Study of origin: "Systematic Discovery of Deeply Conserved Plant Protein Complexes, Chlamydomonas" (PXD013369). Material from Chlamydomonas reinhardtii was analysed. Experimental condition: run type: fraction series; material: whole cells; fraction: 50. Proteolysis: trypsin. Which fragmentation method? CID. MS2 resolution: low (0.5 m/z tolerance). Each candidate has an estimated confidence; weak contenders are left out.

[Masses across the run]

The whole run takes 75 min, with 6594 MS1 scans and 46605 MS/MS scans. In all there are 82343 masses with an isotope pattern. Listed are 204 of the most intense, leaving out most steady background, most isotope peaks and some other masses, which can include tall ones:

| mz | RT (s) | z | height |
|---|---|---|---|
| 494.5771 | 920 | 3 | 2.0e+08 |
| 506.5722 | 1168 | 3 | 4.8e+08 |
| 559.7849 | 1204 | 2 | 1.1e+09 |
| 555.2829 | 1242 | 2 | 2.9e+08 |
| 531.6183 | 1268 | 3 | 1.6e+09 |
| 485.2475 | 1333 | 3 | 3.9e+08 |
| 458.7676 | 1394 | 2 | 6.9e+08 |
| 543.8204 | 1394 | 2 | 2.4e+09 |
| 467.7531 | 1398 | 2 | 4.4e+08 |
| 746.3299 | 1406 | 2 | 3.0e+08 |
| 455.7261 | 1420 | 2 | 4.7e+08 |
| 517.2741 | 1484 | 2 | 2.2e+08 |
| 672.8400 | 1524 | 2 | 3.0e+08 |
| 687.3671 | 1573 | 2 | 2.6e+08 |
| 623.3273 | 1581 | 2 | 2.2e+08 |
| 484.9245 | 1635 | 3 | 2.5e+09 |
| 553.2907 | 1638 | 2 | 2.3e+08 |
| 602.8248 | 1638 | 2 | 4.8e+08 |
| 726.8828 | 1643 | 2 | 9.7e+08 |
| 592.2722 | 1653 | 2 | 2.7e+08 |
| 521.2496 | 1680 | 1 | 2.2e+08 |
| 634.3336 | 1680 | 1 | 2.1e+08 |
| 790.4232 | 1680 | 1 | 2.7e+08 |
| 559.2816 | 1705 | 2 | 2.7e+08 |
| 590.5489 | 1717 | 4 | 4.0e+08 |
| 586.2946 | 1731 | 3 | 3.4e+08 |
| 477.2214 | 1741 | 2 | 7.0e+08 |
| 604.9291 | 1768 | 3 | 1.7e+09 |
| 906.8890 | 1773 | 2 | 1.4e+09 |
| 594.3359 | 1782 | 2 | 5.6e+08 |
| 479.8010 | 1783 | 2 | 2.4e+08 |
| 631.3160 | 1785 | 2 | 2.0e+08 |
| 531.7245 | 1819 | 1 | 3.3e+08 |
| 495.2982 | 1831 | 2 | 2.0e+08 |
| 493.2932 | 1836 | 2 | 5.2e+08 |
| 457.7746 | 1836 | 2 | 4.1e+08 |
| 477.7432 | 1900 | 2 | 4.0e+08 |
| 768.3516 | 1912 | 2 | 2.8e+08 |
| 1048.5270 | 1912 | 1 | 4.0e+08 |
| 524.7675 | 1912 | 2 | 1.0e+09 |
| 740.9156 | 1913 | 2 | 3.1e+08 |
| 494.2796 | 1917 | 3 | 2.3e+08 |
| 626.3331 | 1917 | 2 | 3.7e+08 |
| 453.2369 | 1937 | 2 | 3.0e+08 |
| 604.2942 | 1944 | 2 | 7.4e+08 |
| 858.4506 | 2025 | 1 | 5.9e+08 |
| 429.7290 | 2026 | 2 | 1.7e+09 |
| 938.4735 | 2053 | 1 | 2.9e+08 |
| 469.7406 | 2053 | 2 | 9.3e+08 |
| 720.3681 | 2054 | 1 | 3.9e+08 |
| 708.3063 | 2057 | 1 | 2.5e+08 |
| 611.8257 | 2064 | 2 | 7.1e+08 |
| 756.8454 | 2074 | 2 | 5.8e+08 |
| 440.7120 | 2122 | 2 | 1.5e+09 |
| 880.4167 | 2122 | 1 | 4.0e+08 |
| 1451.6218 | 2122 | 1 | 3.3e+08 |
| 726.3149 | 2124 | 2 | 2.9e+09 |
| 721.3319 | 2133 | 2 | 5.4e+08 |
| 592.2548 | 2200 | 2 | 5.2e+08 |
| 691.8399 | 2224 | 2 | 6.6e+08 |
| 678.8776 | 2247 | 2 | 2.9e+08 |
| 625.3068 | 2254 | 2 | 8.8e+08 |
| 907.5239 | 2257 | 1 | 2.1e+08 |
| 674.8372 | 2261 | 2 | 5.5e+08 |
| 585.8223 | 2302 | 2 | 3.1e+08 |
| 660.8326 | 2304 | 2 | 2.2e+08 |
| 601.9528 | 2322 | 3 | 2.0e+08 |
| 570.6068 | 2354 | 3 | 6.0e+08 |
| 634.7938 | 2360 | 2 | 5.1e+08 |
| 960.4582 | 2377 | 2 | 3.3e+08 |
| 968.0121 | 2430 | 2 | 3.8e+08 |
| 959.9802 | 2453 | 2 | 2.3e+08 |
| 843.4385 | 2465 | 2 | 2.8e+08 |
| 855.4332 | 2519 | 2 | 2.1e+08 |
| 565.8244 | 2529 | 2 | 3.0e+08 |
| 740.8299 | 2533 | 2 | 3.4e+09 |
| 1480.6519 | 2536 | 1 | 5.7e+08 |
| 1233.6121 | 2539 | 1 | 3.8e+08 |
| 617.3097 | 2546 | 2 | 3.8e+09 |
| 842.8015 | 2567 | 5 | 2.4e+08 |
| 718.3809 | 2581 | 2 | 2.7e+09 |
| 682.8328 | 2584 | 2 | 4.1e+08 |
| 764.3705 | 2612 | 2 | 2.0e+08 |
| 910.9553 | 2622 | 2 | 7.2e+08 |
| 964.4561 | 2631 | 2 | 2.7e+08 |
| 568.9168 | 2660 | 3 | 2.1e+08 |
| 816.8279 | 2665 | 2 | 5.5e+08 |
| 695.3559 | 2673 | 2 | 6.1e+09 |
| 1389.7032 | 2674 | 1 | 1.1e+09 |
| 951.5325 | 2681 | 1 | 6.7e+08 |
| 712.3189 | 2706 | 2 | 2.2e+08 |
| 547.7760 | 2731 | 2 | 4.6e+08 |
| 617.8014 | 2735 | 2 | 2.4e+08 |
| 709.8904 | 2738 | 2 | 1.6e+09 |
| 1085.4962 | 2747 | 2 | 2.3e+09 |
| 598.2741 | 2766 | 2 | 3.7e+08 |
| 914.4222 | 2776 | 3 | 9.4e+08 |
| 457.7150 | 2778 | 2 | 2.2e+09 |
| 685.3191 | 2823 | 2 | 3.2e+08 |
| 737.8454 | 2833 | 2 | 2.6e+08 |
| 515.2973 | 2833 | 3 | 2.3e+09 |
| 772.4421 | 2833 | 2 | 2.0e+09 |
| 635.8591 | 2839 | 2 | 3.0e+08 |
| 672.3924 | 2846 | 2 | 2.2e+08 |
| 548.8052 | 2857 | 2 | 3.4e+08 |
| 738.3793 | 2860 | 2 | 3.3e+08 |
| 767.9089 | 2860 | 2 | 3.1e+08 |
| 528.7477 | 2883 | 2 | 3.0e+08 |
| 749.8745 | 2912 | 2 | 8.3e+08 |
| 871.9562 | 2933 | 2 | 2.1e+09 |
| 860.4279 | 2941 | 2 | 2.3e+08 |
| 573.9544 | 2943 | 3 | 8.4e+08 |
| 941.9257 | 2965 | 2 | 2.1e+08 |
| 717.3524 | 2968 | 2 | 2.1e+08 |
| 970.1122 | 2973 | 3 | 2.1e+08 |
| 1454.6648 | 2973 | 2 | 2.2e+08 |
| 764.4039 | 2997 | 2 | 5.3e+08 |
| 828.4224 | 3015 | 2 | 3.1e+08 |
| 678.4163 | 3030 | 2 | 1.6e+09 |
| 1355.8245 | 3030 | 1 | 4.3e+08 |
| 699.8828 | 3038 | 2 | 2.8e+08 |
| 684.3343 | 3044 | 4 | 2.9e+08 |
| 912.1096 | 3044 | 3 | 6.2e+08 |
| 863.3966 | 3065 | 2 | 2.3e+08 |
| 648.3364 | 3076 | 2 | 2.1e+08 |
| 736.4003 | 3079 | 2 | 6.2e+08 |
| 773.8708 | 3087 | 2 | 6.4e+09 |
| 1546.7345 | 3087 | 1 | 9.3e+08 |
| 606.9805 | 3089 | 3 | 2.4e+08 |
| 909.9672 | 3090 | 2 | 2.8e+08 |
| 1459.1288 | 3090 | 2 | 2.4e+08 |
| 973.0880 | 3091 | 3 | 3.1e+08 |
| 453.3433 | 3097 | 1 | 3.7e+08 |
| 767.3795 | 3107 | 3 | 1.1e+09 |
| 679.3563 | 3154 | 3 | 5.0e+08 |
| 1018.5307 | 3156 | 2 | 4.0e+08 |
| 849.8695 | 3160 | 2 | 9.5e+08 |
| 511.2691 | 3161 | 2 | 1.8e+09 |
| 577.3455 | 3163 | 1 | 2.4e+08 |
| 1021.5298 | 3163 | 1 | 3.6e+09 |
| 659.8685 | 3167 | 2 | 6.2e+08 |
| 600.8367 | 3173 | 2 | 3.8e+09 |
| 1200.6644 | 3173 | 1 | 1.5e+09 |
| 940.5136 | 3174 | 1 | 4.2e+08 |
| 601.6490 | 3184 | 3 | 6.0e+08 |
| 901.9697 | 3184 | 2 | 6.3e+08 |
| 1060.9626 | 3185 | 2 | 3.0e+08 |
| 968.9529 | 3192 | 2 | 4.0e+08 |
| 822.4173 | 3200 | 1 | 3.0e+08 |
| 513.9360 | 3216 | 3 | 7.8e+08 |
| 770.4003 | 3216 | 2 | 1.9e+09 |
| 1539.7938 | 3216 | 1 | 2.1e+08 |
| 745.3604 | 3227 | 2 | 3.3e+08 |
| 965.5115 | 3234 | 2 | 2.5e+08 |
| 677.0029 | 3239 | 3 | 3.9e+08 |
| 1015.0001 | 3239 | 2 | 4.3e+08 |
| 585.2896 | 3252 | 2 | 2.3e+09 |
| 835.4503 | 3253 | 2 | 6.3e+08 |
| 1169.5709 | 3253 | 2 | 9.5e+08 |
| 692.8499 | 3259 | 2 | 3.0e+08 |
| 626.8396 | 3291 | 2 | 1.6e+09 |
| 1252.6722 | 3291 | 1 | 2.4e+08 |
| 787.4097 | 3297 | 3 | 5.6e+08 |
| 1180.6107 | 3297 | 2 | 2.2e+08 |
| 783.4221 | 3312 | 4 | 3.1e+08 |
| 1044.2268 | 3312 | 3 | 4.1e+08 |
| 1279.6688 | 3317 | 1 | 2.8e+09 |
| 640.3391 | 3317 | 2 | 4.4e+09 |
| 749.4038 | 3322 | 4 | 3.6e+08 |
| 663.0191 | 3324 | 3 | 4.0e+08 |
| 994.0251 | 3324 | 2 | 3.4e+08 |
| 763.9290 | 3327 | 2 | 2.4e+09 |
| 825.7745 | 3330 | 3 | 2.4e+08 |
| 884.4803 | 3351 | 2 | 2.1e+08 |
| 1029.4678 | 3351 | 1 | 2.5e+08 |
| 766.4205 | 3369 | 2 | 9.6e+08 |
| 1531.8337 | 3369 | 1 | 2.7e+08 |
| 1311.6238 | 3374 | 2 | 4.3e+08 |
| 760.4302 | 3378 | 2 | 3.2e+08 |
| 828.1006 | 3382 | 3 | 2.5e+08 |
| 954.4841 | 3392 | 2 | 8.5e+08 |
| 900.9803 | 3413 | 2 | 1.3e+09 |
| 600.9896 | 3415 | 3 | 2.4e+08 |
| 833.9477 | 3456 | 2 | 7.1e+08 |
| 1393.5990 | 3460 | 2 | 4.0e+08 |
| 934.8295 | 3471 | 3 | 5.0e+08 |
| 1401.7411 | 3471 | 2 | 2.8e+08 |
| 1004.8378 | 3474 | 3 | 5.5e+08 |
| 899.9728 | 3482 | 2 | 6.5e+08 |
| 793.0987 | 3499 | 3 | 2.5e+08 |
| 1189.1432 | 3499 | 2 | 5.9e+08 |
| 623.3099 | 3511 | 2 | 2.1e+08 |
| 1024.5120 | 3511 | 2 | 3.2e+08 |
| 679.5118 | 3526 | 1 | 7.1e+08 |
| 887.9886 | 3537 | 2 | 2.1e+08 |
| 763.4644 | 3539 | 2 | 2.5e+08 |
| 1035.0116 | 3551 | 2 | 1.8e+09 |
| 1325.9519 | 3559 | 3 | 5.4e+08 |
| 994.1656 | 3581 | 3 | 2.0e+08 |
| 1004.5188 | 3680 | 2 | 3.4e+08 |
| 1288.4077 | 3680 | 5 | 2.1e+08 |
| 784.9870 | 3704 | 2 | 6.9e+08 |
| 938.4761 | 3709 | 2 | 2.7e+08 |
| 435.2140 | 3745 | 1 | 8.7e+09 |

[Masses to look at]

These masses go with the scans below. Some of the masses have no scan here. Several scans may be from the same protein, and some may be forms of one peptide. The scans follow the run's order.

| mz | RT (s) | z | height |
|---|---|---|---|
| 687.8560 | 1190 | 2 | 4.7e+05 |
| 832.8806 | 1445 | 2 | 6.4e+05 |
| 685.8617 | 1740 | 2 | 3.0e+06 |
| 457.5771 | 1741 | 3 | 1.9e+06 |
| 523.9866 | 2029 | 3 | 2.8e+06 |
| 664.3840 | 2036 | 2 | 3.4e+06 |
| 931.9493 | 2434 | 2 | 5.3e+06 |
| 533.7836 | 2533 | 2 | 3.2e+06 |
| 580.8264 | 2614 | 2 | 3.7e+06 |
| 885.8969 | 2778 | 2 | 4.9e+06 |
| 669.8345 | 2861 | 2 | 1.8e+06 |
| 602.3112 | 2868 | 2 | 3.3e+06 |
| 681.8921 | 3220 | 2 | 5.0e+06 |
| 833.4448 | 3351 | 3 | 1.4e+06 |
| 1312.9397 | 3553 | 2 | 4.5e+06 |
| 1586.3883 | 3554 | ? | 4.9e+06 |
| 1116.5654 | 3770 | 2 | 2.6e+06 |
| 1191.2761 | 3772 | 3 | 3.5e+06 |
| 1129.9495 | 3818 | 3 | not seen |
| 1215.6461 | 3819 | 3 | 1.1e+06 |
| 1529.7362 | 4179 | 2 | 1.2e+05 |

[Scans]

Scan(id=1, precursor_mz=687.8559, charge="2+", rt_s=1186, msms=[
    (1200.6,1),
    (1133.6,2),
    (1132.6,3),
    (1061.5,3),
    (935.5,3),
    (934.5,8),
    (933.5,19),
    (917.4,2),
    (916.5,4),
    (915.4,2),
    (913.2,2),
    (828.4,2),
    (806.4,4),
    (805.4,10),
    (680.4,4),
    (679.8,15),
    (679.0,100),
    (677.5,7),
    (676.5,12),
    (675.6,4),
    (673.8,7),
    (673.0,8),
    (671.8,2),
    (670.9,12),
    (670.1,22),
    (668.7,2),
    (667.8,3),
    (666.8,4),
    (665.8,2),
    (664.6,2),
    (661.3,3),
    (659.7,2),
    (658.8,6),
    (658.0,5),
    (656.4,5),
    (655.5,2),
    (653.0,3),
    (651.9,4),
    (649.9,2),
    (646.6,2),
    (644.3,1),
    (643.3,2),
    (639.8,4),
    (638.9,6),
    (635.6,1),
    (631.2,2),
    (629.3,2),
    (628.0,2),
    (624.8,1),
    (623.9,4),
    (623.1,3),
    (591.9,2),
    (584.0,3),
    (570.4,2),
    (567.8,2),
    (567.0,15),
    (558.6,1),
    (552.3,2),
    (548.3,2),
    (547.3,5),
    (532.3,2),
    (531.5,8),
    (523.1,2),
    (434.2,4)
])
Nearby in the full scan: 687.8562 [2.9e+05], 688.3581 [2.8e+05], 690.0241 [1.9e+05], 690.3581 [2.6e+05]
Fragment matches:
434.2  y3
531.5  y8++
547.3  y4
548.3  y4 isotope
552.3  b5-H2O
567.0  y9++
676.5  y5
677.5  y5 isotope
679.0  p-H2O++
805.4  y6
806.4  y6 isotope
915.4  y7-H2O
916.5  y7-NH3
917.4  y7-NH3 isotope
933.5  y7
934.5  y7 isotope
1061.5  y8
1132.6  y9
1133.6  y9 isotope
1200.6  b10
Candidate sequences:
1. EIAKQEEIMQR	near certain, 99%

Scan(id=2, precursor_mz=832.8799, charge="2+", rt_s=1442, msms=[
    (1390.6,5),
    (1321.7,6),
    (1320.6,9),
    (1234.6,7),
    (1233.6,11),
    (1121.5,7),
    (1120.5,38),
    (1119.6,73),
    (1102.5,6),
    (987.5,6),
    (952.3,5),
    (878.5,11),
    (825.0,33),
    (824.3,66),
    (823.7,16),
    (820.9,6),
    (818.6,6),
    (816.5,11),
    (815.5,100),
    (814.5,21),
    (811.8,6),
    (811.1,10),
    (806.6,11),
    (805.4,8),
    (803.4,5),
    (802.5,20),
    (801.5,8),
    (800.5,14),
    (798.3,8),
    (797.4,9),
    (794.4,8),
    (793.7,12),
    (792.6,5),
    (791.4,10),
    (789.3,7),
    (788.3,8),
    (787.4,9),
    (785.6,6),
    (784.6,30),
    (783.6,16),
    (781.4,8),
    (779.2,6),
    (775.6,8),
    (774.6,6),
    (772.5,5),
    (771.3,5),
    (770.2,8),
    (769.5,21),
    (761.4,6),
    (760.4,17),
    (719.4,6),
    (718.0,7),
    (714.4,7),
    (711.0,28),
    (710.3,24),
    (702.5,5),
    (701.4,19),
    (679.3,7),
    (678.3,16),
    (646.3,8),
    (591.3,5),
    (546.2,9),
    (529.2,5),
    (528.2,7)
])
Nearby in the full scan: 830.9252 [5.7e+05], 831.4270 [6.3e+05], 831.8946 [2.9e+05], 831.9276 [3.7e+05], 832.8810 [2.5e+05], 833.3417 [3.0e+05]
Fragment matches:
528.2  b5-H2O
546.2  b5
591.3  y5
678.3  y6
679.3  y6 isotope
787.4  b8
791.4  y7
792.6  y7 isotope
797.4  y15++
824.3  p-H2O++
878.5  y8
987.5  b10
1102.5  y11-NH3
1119.6  y11
1120.5  y11 isotope
1233.6  y12
1234.6  y12 isotope
1320.6  y13
1321.7  y13 isotope
1390.6  b14
Candidate sequences:
1. AC(cam)LSNPGSSLSSNDQK	near certain, 99%

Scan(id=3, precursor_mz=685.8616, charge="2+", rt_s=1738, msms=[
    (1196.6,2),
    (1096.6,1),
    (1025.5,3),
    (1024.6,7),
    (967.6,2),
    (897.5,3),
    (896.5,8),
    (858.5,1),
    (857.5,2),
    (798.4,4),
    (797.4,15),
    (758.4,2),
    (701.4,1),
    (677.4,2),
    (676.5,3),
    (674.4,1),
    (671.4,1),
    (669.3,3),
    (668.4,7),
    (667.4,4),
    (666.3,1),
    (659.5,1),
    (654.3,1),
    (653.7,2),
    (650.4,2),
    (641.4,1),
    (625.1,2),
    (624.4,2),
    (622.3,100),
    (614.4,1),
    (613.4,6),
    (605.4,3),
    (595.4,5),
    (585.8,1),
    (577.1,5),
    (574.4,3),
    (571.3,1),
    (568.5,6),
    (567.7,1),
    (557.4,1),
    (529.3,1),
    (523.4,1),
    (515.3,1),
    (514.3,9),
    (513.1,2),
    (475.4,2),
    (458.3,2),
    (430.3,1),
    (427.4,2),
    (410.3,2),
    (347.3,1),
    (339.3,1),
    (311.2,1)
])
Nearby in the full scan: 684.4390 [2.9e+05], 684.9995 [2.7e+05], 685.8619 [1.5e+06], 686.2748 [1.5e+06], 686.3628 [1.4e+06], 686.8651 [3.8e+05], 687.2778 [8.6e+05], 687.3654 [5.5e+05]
Fragment matches:
514.3  y4
515.3  y4 isotope
574.4  b6
577.1  y11++
595.4  y5-H2O
613.4  y5
614.4  y5 isotope
650.4  y12++
667.4  y6-NH3
758.4  b8
797.4  y7
798.4  y7 isotope
857.5  b9
858.5  b9 isotope
896.5  y8
897.5  y8 isotope
1024.6  y10
1025.5  y10 isotope
1196.6  b12
Candidate sequences:
1. AFQGAVIAVSHDR	near certain, 99%

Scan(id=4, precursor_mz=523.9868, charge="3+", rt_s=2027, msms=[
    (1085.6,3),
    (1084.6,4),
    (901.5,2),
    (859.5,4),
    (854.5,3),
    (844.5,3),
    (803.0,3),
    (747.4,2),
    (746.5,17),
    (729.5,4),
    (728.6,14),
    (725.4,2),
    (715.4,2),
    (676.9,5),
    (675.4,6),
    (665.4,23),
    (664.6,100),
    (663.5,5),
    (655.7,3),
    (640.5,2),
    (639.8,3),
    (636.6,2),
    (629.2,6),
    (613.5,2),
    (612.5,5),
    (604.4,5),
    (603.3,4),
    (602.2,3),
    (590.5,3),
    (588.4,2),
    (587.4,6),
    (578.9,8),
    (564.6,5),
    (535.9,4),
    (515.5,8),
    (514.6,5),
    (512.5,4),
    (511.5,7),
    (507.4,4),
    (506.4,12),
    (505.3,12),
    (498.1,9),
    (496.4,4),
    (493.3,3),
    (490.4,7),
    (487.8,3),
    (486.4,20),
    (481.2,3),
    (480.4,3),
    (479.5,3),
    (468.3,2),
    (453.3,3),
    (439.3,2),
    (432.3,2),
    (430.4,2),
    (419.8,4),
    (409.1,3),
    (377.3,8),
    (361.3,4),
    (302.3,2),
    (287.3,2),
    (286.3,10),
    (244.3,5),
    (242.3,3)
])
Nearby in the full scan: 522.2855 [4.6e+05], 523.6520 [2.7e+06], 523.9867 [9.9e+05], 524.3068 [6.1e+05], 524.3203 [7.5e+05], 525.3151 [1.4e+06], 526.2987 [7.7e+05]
Fragment matches:
242.3  b2
244.3  y2
479.5  y8++
486.4  y13+++
490.4  y4
535.9  y9++
564.6  y10++
587.4  y5
588.4  y5 isotope
612.5  b6
613.5  b6 isotope
629.2  y11++
664.6  y12++
715.4  y6
725.4  b7
728.6  y13++
844.5  y7
854.5  b8
Candidate sequences:
1. IKAEGLIEKPFVPK with an M+1 precursor	near certain, 99%

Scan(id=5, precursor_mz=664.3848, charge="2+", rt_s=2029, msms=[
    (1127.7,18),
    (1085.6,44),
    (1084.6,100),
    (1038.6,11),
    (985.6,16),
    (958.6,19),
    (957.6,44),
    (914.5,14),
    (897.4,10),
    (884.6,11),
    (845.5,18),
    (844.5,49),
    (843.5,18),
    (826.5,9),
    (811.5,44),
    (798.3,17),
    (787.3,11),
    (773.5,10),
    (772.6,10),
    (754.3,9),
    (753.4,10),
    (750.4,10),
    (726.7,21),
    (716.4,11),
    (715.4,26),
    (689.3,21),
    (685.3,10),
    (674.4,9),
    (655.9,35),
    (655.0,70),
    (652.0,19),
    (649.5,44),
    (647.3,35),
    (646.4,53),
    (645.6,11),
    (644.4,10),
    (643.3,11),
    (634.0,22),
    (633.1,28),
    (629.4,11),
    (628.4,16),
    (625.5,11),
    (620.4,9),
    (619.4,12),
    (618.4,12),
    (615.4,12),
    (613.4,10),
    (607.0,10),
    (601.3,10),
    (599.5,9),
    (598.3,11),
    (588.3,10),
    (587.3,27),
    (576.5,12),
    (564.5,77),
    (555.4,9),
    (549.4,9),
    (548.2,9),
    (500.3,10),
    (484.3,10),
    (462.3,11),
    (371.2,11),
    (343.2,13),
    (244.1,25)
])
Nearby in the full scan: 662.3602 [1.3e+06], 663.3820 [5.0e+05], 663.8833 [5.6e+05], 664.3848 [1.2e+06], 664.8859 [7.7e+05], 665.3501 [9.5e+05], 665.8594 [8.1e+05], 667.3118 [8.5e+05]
Fragment matches:
244.1  y2
343.2  y3
371.2  b4
484.3  b5
564.5  y10++
587.3  y5
588.3  y5 isotope
613.4  b6
655.0  p-H2O++
715.4  y6
716.4  y6 isotope
826.5  y7-H2O
844.5  y7
845.5  y7 isotope
957.6  y8
958.6  y8 isotope
985.6  b9
1084.6  b10
1085.6  b10 isotope
1127.7  y10
Candidate sequences:
1. AEGLIEKPFVPK	near certain, 99%

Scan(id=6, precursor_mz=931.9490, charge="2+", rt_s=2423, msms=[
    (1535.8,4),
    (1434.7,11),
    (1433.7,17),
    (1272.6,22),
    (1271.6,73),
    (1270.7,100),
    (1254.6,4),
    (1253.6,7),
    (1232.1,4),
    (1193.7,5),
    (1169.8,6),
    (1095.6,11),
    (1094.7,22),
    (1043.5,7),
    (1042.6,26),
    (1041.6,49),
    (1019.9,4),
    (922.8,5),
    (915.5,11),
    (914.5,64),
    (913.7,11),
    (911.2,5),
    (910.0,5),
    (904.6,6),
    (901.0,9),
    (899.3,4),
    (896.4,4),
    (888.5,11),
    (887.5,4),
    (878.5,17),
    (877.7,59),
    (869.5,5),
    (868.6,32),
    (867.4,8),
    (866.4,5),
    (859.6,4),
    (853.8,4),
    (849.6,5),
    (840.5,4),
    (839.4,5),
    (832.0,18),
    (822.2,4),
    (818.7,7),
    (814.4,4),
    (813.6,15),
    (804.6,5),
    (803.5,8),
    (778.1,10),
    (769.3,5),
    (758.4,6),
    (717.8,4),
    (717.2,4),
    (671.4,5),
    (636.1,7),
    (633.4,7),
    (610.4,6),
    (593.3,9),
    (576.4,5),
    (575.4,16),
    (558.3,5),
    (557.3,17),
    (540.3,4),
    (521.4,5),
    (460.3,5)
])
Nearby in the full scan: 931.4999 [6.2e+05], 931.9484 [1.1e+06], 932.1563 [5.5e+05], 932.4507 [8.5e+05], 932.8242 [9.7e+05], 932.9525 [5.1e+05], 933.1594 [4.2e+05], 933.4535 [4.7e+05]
Fragment matches:
575.4  b6-H2O
576.4  b6-H2O isotope
593.3  b6
610.4  y5
636.1  y11++
818.7  y14++
839.4  y7
1270.7  y11
1271.6  y11 isotope
1433.7  y12
1434.7  y12 isotope
Candidate sequences:
1. GVATTYPGNYTQYVNSK	very likely, 90%

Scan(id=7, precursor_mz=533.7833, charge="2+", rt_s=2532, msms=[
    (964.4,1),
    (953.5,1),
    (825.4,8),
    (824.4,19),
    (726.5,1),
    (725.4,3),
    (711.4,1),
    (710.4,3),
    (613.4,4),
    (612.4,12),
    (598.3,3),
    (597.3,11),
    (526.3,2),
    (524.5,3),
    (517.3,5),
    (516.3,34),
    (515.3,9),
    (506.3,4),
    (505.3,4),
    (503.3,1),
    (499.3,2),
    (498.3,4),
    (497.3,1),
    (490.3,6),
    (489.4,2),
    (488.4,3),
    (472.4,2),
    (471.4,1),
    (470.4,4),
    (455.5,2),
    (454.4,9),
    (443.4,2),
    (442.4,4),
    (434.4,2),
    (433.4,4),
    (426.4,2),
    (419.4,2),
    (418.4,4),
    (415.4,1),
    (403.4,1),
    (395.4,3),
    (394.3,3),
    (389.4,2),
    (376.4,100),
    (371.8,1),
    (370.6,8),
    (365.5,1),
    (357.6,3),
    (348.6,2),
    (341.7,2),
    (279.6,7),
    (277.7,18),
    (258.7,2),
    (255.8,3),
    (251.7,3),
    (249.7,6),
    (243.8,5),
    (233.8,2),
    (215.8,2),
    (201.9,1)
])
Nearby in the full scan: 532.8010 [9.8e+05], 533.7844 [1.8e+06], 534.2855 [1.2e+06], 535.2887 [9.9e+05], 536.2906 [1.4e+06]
Fragment matches:
442.4  a4
470.4  b4
471.4  b4 isotope
597.3  y5
598.3  y5 isotope
710.4  y6
711.4  y6 isotope
824.4  y7
825.4  y7 isotope
Candidate sequences:
1. LENIAMTFK	very likely, 90%

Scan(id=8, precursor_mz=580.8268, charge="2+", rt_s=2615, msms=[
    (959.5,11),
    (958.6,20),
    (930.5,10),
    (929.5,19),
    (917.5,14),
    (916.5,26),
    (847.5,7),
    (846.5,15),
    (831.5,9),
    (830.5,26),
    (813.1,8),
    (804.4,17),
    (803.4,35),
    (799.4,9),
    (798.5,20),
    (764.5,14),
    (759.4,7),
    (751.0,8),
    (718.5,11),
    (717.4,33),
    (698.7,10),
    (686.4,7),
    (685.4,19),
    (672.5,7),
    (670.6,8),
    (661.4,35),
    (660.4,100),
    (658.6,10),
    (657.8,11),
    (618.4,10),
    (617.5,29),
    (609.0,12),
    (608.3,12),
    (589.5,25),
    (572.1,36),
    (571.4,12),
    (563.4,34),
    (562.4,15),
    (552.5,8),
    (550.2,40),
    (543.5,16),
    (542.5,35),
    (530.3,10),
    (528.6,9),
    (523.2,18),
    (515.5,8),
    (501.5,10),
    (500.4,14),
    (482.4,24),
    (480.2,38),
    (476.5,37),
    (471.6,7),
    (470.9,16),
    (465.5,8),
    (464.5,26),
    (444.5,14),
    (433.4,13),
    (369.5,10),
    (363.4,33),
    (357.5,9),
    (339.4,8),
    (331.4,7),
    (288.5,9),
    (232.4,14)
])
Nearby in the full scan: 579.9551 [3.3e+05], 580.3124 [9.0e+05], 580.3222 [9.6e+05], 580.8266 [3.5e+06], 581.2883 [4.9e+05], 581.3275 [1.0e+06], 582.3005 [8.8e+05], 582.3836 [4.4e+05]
Fragment matches:
331.4  b3
363.4  y3
476.5  y4
480.2  y8++
530.3  y9++
572.1  p-H2O++
589.5  y5
685.4  b6
686.4  b6 isotope
717.4  y6
718.5  y6 isotope
798.5  b7
799.4  b7 isotope
830.5  y7
831.5  y7 isotope
929.5  b8
930.5  b8 isotope
958.6  y8
959.5  y8 isotope
Candidate sequences:
1. TTQLQIIMGR	near certain, 99%

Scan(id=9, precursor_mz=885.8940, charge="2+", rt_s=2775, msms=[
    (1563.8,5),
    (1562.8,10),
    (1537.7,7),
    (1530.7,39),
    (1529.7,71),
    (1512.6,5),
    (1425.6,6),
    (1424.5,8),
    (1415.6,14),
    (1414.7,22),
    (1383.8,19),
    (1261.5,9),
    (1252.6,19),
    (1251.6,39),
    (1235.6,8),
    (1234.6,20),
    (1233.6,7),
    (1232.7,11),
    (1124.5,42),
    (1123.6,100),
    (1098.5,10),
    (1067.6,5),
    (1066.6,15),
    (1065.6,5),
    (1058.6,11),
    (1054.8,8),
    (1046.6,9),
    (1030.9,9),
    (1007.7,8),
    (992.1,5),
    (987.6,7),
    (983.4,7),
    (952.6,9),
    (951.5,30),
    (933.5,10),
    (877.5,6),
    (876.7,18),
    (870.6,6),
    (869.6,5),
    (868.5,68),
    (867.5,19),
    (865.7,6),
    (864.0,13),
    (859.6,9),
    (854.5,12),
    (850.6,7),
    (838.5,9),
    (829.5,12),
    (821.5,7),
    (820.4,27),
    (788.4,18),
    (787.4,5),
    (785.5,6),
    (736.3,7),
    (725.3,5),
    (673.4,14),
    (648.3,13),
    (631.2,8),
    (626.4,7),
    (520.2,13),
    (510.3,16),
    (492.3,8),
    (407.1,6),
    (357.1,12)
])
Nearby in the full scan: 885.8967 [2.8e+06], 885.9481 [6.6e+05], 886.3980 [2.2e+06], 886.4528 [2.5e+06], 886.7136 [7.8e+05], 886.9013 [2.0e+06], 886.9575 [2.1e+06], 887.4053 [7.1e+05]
Fragment matches:
357.1  b3
510.3  y4
520.2  b4
626.4  y10++
631.2  b5-NH3
648.3  b5
673.4  y5
788.4  y6
820.4  b7
821.5  b7 isotope
829.5  y13++
876.7  p-H2O++
933.5  y7-H2O
951.5  y7
952.6  y7 isotope
983.4  b8
1066.6  y8
1067.6  y8 isotope
1098.5  b9
1123.6  y9
1124.5  y9 isotope
1234.6  y10-NH3
1235.6  y10-NH3 isotope
1251.6  y10
1252.6  y10 isotope
1261.5  b10
1414.7  y11
1415.6  y11 isotope
1424.5  b11
1425.6  b11 isotope
1512.6  y12-NH3
1529.7  y12
1530.7  y12 isotope
1537.7  b12
Candidate sequences:
1. LQDYQGDYDYYLSK	near certain, 99%

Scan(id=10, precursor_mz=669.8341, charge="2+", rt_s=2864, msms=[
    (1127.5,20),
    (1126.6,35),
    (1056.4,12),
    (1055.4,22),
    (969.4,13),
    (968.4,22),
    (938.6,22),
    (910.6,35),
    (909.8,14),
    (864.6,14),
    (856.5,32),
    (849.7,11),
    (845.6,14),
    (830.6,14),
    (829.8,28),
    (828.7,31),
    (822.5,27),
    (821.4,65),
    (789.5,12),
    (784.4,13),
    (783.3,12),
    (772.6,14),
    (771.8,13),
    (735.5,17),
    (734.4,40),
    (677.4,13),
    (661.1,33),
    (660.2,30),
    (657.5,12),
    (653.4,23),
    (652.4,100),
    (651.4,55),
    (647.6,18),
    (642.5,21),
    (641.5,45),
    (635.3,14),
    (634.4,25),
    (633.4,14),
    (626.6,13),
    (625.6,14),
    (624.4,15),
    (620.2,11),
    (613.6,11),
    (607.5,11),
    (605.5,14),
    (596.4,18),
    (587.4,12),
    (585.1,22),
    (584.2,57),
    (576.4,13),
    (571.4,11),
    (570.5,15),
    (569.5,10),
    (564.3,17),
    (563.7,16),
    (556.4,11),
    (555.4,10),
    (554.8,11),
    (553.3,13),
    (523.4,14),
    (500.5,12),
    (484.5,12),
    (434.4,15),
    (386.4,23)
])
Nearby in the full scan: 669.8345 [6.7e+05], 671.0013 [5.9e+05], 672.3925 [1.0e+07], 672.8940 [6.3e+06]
Fragment matches:
434.4  y3
587.4  b6-H2O
620.2  y4
661.1  p-H2O++
677.4  y5
734.4  y6
735.5  y6 isotope
821.4  y7
822.5  y7 isotope
968.4  y8
969.4  y8 isotope
1055.4  y9
1056.4  y9 isotope
1126.6  y10
1127.5  y10 isotope
Candidate sequences:
1. LVASFSGGWQMR	near certain, 99%

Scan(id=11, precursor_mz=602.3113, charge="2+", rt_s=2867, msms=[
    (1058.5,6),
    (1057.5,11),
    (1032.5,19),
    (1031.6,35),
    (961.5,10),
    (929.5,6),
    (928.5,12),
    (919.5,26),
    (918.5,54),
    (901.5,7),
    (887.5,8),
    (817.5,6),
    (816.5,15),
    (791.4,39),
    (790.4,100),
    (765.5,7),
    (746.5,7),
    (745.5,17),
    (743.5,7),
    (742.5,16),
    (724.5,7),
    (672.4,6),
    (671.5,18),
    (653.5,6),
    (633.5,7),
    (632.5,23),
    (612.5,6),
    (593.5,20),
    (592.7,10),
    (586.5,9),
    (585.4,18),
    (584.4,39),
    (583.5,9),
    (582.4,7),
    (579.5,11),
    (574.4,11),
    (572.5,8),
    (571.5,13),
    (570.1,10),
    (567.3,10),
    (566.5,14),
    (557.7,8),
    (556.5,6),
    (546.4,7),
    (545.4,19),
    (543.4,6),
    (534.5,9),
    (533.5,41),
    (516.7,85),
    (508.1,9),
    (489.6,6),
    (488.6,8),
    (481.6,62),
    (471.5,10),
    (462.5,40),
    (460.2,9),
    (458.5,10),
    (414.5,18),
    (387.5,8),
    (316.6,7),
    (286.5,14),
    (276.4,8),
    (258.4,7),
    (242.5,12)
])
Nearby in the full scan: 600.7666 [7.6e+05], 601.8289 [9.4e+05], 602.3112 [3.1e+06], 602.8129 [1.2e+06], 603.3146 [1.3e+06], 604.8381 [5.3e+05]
Fragment matches:
276.4  y2
286.5  b3
414.5  b4
462.5  y3
516.7  y8++
533.5  y4
534.5  y4 isotope
582.4  b5-H2O
583.5  b5-NH3
593.5  p-H2O++
653.5  b6-H2O
671.5  b6
672.4  b6 isotope
724.5  b7-H2O
742.5  b7
743.5  b7 isotope
790.4  y6
791.4  y6 isotope
901.5  y7-NH3
918.5  y7
919.5  y7 isotope
928.5  b8
929.5  b8 isotope
1031.6  y8
1032.5  y8 isotope
1057.5  b9
1058.5  b9 isotope
Candidate sequences:
1. TALQWAAWEK	near certain, 99%

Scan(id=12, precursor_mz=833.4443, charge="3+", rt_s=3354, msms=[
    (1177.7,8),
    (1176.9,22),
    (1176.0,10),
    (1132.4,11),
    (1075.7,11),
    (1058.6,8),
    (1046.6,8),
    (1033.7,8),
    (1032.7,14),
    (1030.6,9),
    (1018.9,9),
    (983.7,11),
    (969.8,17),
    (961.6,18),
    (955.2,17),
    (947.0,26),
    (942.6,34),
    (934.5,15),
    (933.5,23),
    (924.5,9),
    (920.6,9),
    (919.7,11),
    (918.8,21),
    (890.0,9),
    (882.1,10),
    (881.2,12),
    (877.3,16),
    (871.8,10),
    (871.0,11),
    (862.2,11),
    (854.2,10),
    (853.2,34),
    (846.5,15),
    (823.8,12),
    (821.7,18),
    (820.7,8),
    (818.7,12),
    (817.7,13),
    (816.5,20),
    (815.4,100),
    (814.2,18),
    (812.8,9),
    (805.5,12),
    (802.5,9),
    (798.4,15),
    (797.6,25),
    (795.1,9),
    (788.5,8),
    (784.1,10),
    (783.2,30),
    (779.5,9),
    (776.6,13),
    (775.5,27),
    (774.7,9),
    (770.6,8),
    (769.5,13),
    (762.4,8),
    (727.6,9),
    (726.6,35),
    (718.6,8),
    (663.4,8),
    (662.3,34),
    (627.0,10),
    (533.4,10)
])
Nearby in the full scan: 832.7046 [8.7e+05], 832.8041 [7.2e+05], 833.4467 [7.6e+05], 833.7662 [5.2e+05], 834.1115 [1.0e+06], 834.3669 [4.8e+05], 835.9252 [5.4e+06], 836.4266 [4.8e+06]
Fragment matches: nothing assigned
Candidate sequences: no confident match

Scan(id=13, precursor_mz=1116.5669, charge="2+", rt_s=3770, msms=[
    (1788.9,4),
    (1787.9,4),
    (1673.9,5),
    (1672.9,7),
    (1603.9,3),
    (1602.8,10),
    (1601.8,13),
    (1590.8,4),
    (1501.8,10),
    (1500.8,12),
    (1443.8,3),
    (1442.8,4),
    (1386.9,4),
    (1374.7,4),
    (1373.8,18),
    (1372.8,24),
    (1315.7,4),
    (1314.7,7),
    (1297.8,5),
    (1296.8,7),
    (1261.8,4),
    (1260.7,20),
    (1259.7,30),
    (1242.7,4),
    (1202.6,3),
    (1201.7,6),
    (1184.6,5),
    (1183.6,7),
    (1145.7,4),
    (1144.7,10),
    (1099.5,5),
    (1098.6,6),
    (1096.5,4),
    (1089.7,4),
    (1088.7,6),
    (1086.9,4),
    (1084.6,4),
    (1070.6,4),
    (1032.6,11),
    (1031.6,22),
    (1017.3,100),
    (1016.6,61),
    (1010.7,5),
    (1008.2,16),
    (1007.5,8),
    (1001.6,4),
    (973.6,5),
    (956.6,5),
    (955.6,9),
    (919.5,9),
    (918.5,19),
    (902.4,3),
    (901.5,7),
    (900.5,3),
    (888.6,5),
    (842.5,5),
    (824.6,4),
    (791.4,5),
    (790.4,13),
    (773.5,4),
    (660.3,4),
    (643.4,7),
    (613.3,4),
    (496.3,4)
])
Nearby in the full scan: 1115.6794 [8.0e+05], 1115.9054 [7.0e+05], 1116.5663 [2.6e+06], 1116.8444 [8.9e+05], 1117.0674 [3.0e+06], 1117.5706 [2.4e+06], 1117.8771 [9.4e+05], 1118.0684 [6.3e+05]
Fragment matches:
496.3  y4
613.3  b6-H2O
643.4  y5
773.5  y6-NH3
790.4  y6
791.4  y6 isotope
842.5  b8-H2O
900.5  y7-H2O
901.5  y7-NH3
902.4  y7-NH3 isotope
918.5  y7
919.5  y7 isotope
955.6  b9-H2O
973.6  b9
1016.6  y17++
1031.6  y8
1032.6  y8 isotope
1070.6  b10-H2O
1088.7  b10
1089.7  b10 isotope
1144.7  y9
1145.7  y9 isotope
1183.6  b11-H2O
1201.7  b11
1202.6  b11 isotope
1242.7  y10-NH3
1259.7  y10
1260.7  y10 isotope
1296.8  b12-H2O
1314.7  b12
1315.7  b12 isotope
1372.8  y11
1373.8  y11 isotope
1442.8  b13
1443.8  b13 isotope
1500.8  y12
1501.8  y12 isotope
1601.8  y13
1602.8  y13 isotope
1672.9  y14
1673.9  y14 isotope
1787.9  y15
1788.9  y15 isotope
Candidate sequences:
1. SLPFDATQLDIIQFFDAYK	near certain, 99%

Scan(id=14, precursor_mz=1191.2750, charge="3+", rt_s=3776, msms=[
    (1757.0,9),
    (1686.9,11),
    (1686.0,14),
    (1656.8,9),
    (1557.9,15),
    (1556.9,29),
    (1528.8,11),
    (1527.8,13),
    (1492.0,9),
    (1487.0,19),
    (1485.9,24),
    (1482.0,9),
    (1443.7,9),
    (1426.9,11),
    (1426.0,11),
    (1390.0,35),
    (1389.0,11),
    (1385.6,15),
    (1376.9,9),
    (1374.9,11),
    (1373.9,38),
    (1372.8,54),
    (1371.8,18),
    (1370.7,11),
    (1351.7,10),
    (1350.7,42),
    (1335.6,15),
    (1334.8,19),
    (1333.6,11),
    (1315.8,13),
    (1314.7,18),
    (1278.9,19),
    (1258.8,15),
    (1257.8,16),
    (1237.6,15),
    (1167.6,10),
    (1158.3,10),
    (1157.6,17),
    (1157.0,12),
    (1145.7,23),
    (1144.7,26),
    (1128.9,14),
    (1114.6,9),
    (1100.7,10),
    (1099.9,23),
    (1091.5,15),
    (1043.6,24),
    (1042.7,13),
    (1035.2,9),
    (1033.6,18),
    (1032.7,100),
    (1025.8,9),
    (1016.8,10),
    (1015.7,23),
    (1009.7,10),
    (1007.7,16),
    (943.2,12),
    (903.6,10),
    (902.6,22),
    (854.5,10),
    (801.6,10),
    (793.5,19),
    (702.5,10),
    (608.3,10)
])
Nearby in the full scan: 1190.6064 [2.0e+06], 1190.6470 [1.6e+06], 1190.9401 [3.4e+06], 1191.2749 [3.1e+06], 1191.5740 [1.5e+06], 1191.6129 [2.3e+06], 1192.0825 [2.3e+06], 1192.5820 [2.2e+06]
Fragment matches:
702.5  y6
793.5  b7
801.6  y7
902.6  y8
903.6  y8 isotope
943.2  y17++ or b16++
1007.7  b17++
1015.7  y9
1016.8  y9 isotope
1099.9  b19++
1128.9  y20++
1144.7  y10
1145.7  y10 isotope
1157.0  b20++
1167.6  b10
1257.8  y11
1258.8  y11 isotope
1314.7  b11
1315.8  b11 isotope
1334.8  b23++
1372.8  y12
1373.9  y12 isotope
1443.7  b12
1485.9  y13
1487.0  y13 isotope
1556.9  y14
1557.9  y14 isotope
1686.0  y15 or b14
1757.0  y16
Candidate sequences:
1. LGEHNIEPNYFEQNQAEALDLELTVLETLVK with an M+2 precursor	likely, 70%
2. LGEHNIEPNYFEQN(deam)QAEALDLELTVLETLVK with an M+1 precursor	long shot, 25%

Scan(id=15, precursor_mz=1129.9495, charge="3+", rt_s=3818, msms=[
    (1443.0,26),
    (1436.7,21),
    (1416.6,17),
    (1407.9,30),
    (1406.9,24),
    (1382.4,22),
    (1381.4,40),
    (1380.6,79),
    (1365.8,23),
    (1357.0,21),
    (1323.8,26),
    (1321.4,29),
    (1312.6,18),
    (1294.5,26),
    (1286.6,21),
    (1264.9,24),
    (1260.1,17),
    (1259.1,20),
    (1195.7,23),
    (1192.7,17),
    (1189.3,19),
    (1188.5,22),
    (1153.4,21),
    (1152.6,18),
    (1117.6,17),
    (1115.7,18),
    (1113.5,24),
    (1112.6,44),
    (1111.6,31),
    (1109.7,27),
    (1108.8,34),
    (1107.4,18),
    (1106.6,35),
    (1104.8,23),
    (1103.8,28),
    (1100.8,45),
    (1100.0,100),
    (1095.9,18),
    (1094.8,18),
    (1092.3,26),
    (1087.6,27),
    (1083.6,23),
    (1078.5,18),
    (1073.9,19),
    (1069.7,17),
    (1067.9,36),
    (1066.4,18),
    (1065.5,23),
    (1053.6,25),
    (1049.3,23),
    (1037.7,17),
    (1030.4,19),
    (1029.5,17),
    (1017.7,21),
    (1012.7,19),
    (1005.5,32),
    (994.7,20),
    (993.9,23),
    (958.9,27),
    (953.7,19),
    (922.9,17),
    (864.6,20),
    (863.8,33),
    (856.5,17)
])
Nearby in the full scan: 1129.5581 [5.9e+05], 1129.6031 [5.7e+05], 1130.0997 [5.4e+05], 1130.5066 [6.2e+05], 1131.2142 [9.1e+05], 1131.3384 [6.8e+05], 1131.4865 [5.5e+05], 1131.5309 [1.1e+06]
Fragment matches: nothing assigned
Candidate sequences: no confident match

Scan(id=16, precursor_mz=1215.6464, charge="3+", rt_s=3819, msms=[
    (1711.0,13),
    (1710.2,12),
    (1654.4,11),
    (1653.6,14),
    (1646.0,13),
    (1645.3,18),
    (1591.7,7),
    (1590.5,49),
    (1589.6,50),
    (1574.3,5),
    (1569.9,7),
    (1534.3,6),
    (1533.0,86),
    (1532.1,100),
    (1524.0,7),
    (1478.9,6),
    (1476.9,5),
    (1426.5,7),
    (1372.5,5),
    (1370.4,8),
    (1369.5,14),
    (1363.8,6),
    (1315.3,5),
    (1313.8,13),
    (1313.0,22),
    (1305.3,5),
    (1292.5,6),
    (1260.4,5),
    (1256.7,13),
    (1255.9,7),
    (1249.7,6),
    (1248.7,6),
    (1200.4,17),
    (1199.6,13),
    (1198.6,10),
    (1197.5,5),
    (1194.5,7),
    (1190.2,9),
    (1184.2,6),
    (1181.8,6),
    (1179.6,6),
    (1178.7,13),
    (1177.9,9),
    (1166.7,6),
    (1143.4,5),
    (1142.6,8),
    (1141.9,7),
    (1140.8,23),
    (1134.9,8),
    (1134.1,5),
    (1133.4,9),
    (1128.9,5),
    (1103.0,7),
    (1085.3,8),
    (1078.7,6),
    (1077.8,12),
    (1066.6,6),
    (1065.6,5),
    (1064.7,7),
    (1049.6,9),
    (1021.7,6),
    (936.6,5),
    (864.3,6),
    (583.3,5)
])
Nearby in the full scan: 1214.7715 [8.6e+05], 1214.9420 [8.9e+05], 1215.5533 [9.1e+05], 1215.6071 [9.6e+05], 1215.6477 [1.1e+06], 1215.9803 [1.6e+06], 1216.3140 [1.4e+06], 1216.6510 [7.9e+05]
Fragment matches:
583.3  b5
936.6  y7
1021.7  b9
1064.7  y8
1065.6  y8 isotope
1077.8  y18++
1085.3  b19++
1177.9  y30+++ or y9
1190.2  b21-H2O++
1199.6  y20++ or b21++
1248.7  y10
1249.7  y10 isotope
1313.0  y22++
1363.8  y11
1369.5  y23++
1476.9  y12
1532.1  y26++
1589.6  y27++
1653.6  y28++
1710.2  y29++
Candidate sequences:
1. LLLQDPDLLLLDEPTNHLDLDAIQWLEGYLR	near certain, 99%

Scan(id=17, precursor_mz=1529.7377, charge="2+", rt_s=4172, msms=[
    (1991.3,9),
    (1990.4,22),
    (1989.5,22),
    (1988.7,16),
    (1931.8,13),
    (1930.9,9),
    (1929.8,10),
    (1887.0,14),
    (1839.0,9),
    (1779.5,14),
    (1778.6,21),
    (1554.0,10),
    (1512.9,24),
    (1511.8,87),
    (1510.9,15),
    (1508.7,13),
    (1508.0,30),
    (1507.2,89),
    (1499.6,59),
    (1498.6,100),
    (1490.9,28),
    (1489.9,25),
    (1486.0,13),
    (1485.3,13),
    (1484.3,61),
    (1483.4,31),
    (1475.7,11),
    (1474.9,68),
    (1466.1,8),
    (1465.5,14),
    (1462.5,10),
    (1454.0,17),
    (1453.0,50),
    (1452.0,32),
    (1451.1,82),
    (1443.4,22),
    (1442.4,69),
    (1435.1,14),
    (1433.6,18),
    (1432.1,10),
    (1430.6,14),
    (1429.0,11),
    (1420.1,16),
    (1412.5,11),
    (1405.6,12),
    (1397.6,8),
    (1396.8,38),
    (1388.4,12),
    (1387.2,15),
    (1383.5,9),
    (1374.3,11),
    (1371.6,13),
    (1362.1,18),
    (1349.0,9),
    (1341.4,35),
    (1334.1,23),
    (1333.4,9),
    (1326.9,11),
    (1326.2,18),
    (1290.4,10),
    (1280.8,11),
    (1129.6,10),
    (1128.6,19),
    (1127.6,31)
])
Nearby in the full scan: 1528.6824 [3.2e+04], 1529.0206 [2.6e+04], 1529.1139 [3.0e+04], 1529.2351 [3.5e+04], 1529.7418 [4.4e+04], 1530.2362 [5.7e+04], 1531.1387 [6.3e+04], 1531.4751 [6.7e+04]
Fragment matches: nothing assigned
Candidate sequences: no peptide assigned

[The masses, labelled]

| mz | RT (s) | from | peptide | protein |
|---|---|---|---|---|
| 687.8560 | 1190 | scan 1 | EIAKQEEIMQR | ABC transporter domain-containing protein (A0A2K3DH98) |
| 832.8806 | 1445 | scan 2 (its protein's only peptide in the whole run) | AC(cam)LSNPGSSLSSNDQK | Mitochondrial import inner membrane translocase subunit (A0A2K3CSU0) (rests on one peptide) |
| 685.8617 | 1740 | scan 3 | AFQGAVIAVSHDR | ABC transporter domain-containing protein (A0A2K3DH98) |
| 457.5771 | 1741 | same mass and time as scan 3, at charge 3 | AFQGAVIAVSHDR | ABC transporter domain-containing protein (A0A2K3DH98) |
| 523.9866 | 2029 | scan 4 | IKAEGLIEKPFVPK with an M+1 precursor | ABC transporter domain-containing protein (A0A2K3DH98) |
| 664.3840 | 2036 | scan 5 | AEGLIEKPFVPK | ABC transporter domain-containing protein (A0A2K3DH98) |
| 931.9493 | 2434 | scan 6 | GVATTYPGNYTQYVNSK | ABC transporter domain-containing protein (A0A2K3DH98) |
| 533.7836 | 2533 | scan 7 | LENIAMTFK | ABC transporter domain-containing protein (A0A2K3DH98) |
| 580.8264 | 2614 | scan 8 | TTQLQIIMGR | ABC transporter domain-containing protein (A0A2K3DH98) |
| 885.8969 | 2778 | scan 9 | LQDYQGDYDYYLSK | ABC transporter domain-containing protein (A0A2K3DH98) |
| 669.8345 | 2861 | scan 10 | LVASFSGGWQMR | ABC transporter domain-containing protein (A0A2K3DH98) |
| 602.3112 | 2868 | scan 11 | TALQWAAWEK | ABC transporter domain-containing protein (A0A2K3DH98) |
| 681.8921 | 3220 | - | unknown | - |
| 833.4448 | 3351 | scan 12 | unknown | - |
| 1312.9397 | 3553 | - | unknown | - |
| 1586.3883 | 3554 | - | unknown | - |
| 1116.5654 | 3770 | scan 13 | SLPFDATQLDIIQFFDAYK | RRM domain-containing protein (A0A2K3D1S7) |
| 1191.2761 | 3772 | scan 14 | LGEHNIEPNYFEQNQAEALDLELTVLETLVK with an M+2 precursor (uncertain) | ABC transporter domain-containing protein (A0A2K3DH98) |
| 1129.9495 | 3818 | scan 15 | unknown | - |
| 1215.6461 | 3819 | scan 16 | LLLQDPDLLLLDEPTNHLDLDAIQWLEGYLR | ABC transporter domain-containing protein (A0A2K3DH98) |
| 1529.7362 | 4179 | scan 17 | unknown | - |

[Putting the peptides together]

- Scans 1, 3, 4, 5, 6, 7, 8, 9, 10, 11, 14 and 16: 12 peptides of ABC transporter domain-containing protein (CHLRE_08g372250v5, A0A2K3DH98). These scans cover residues 120-128, 157-166, 276-287, 293-323, 352-368, 372-381, 385-395, 415-428, 503-533, 608-620 and 638-651 of its 706 residues.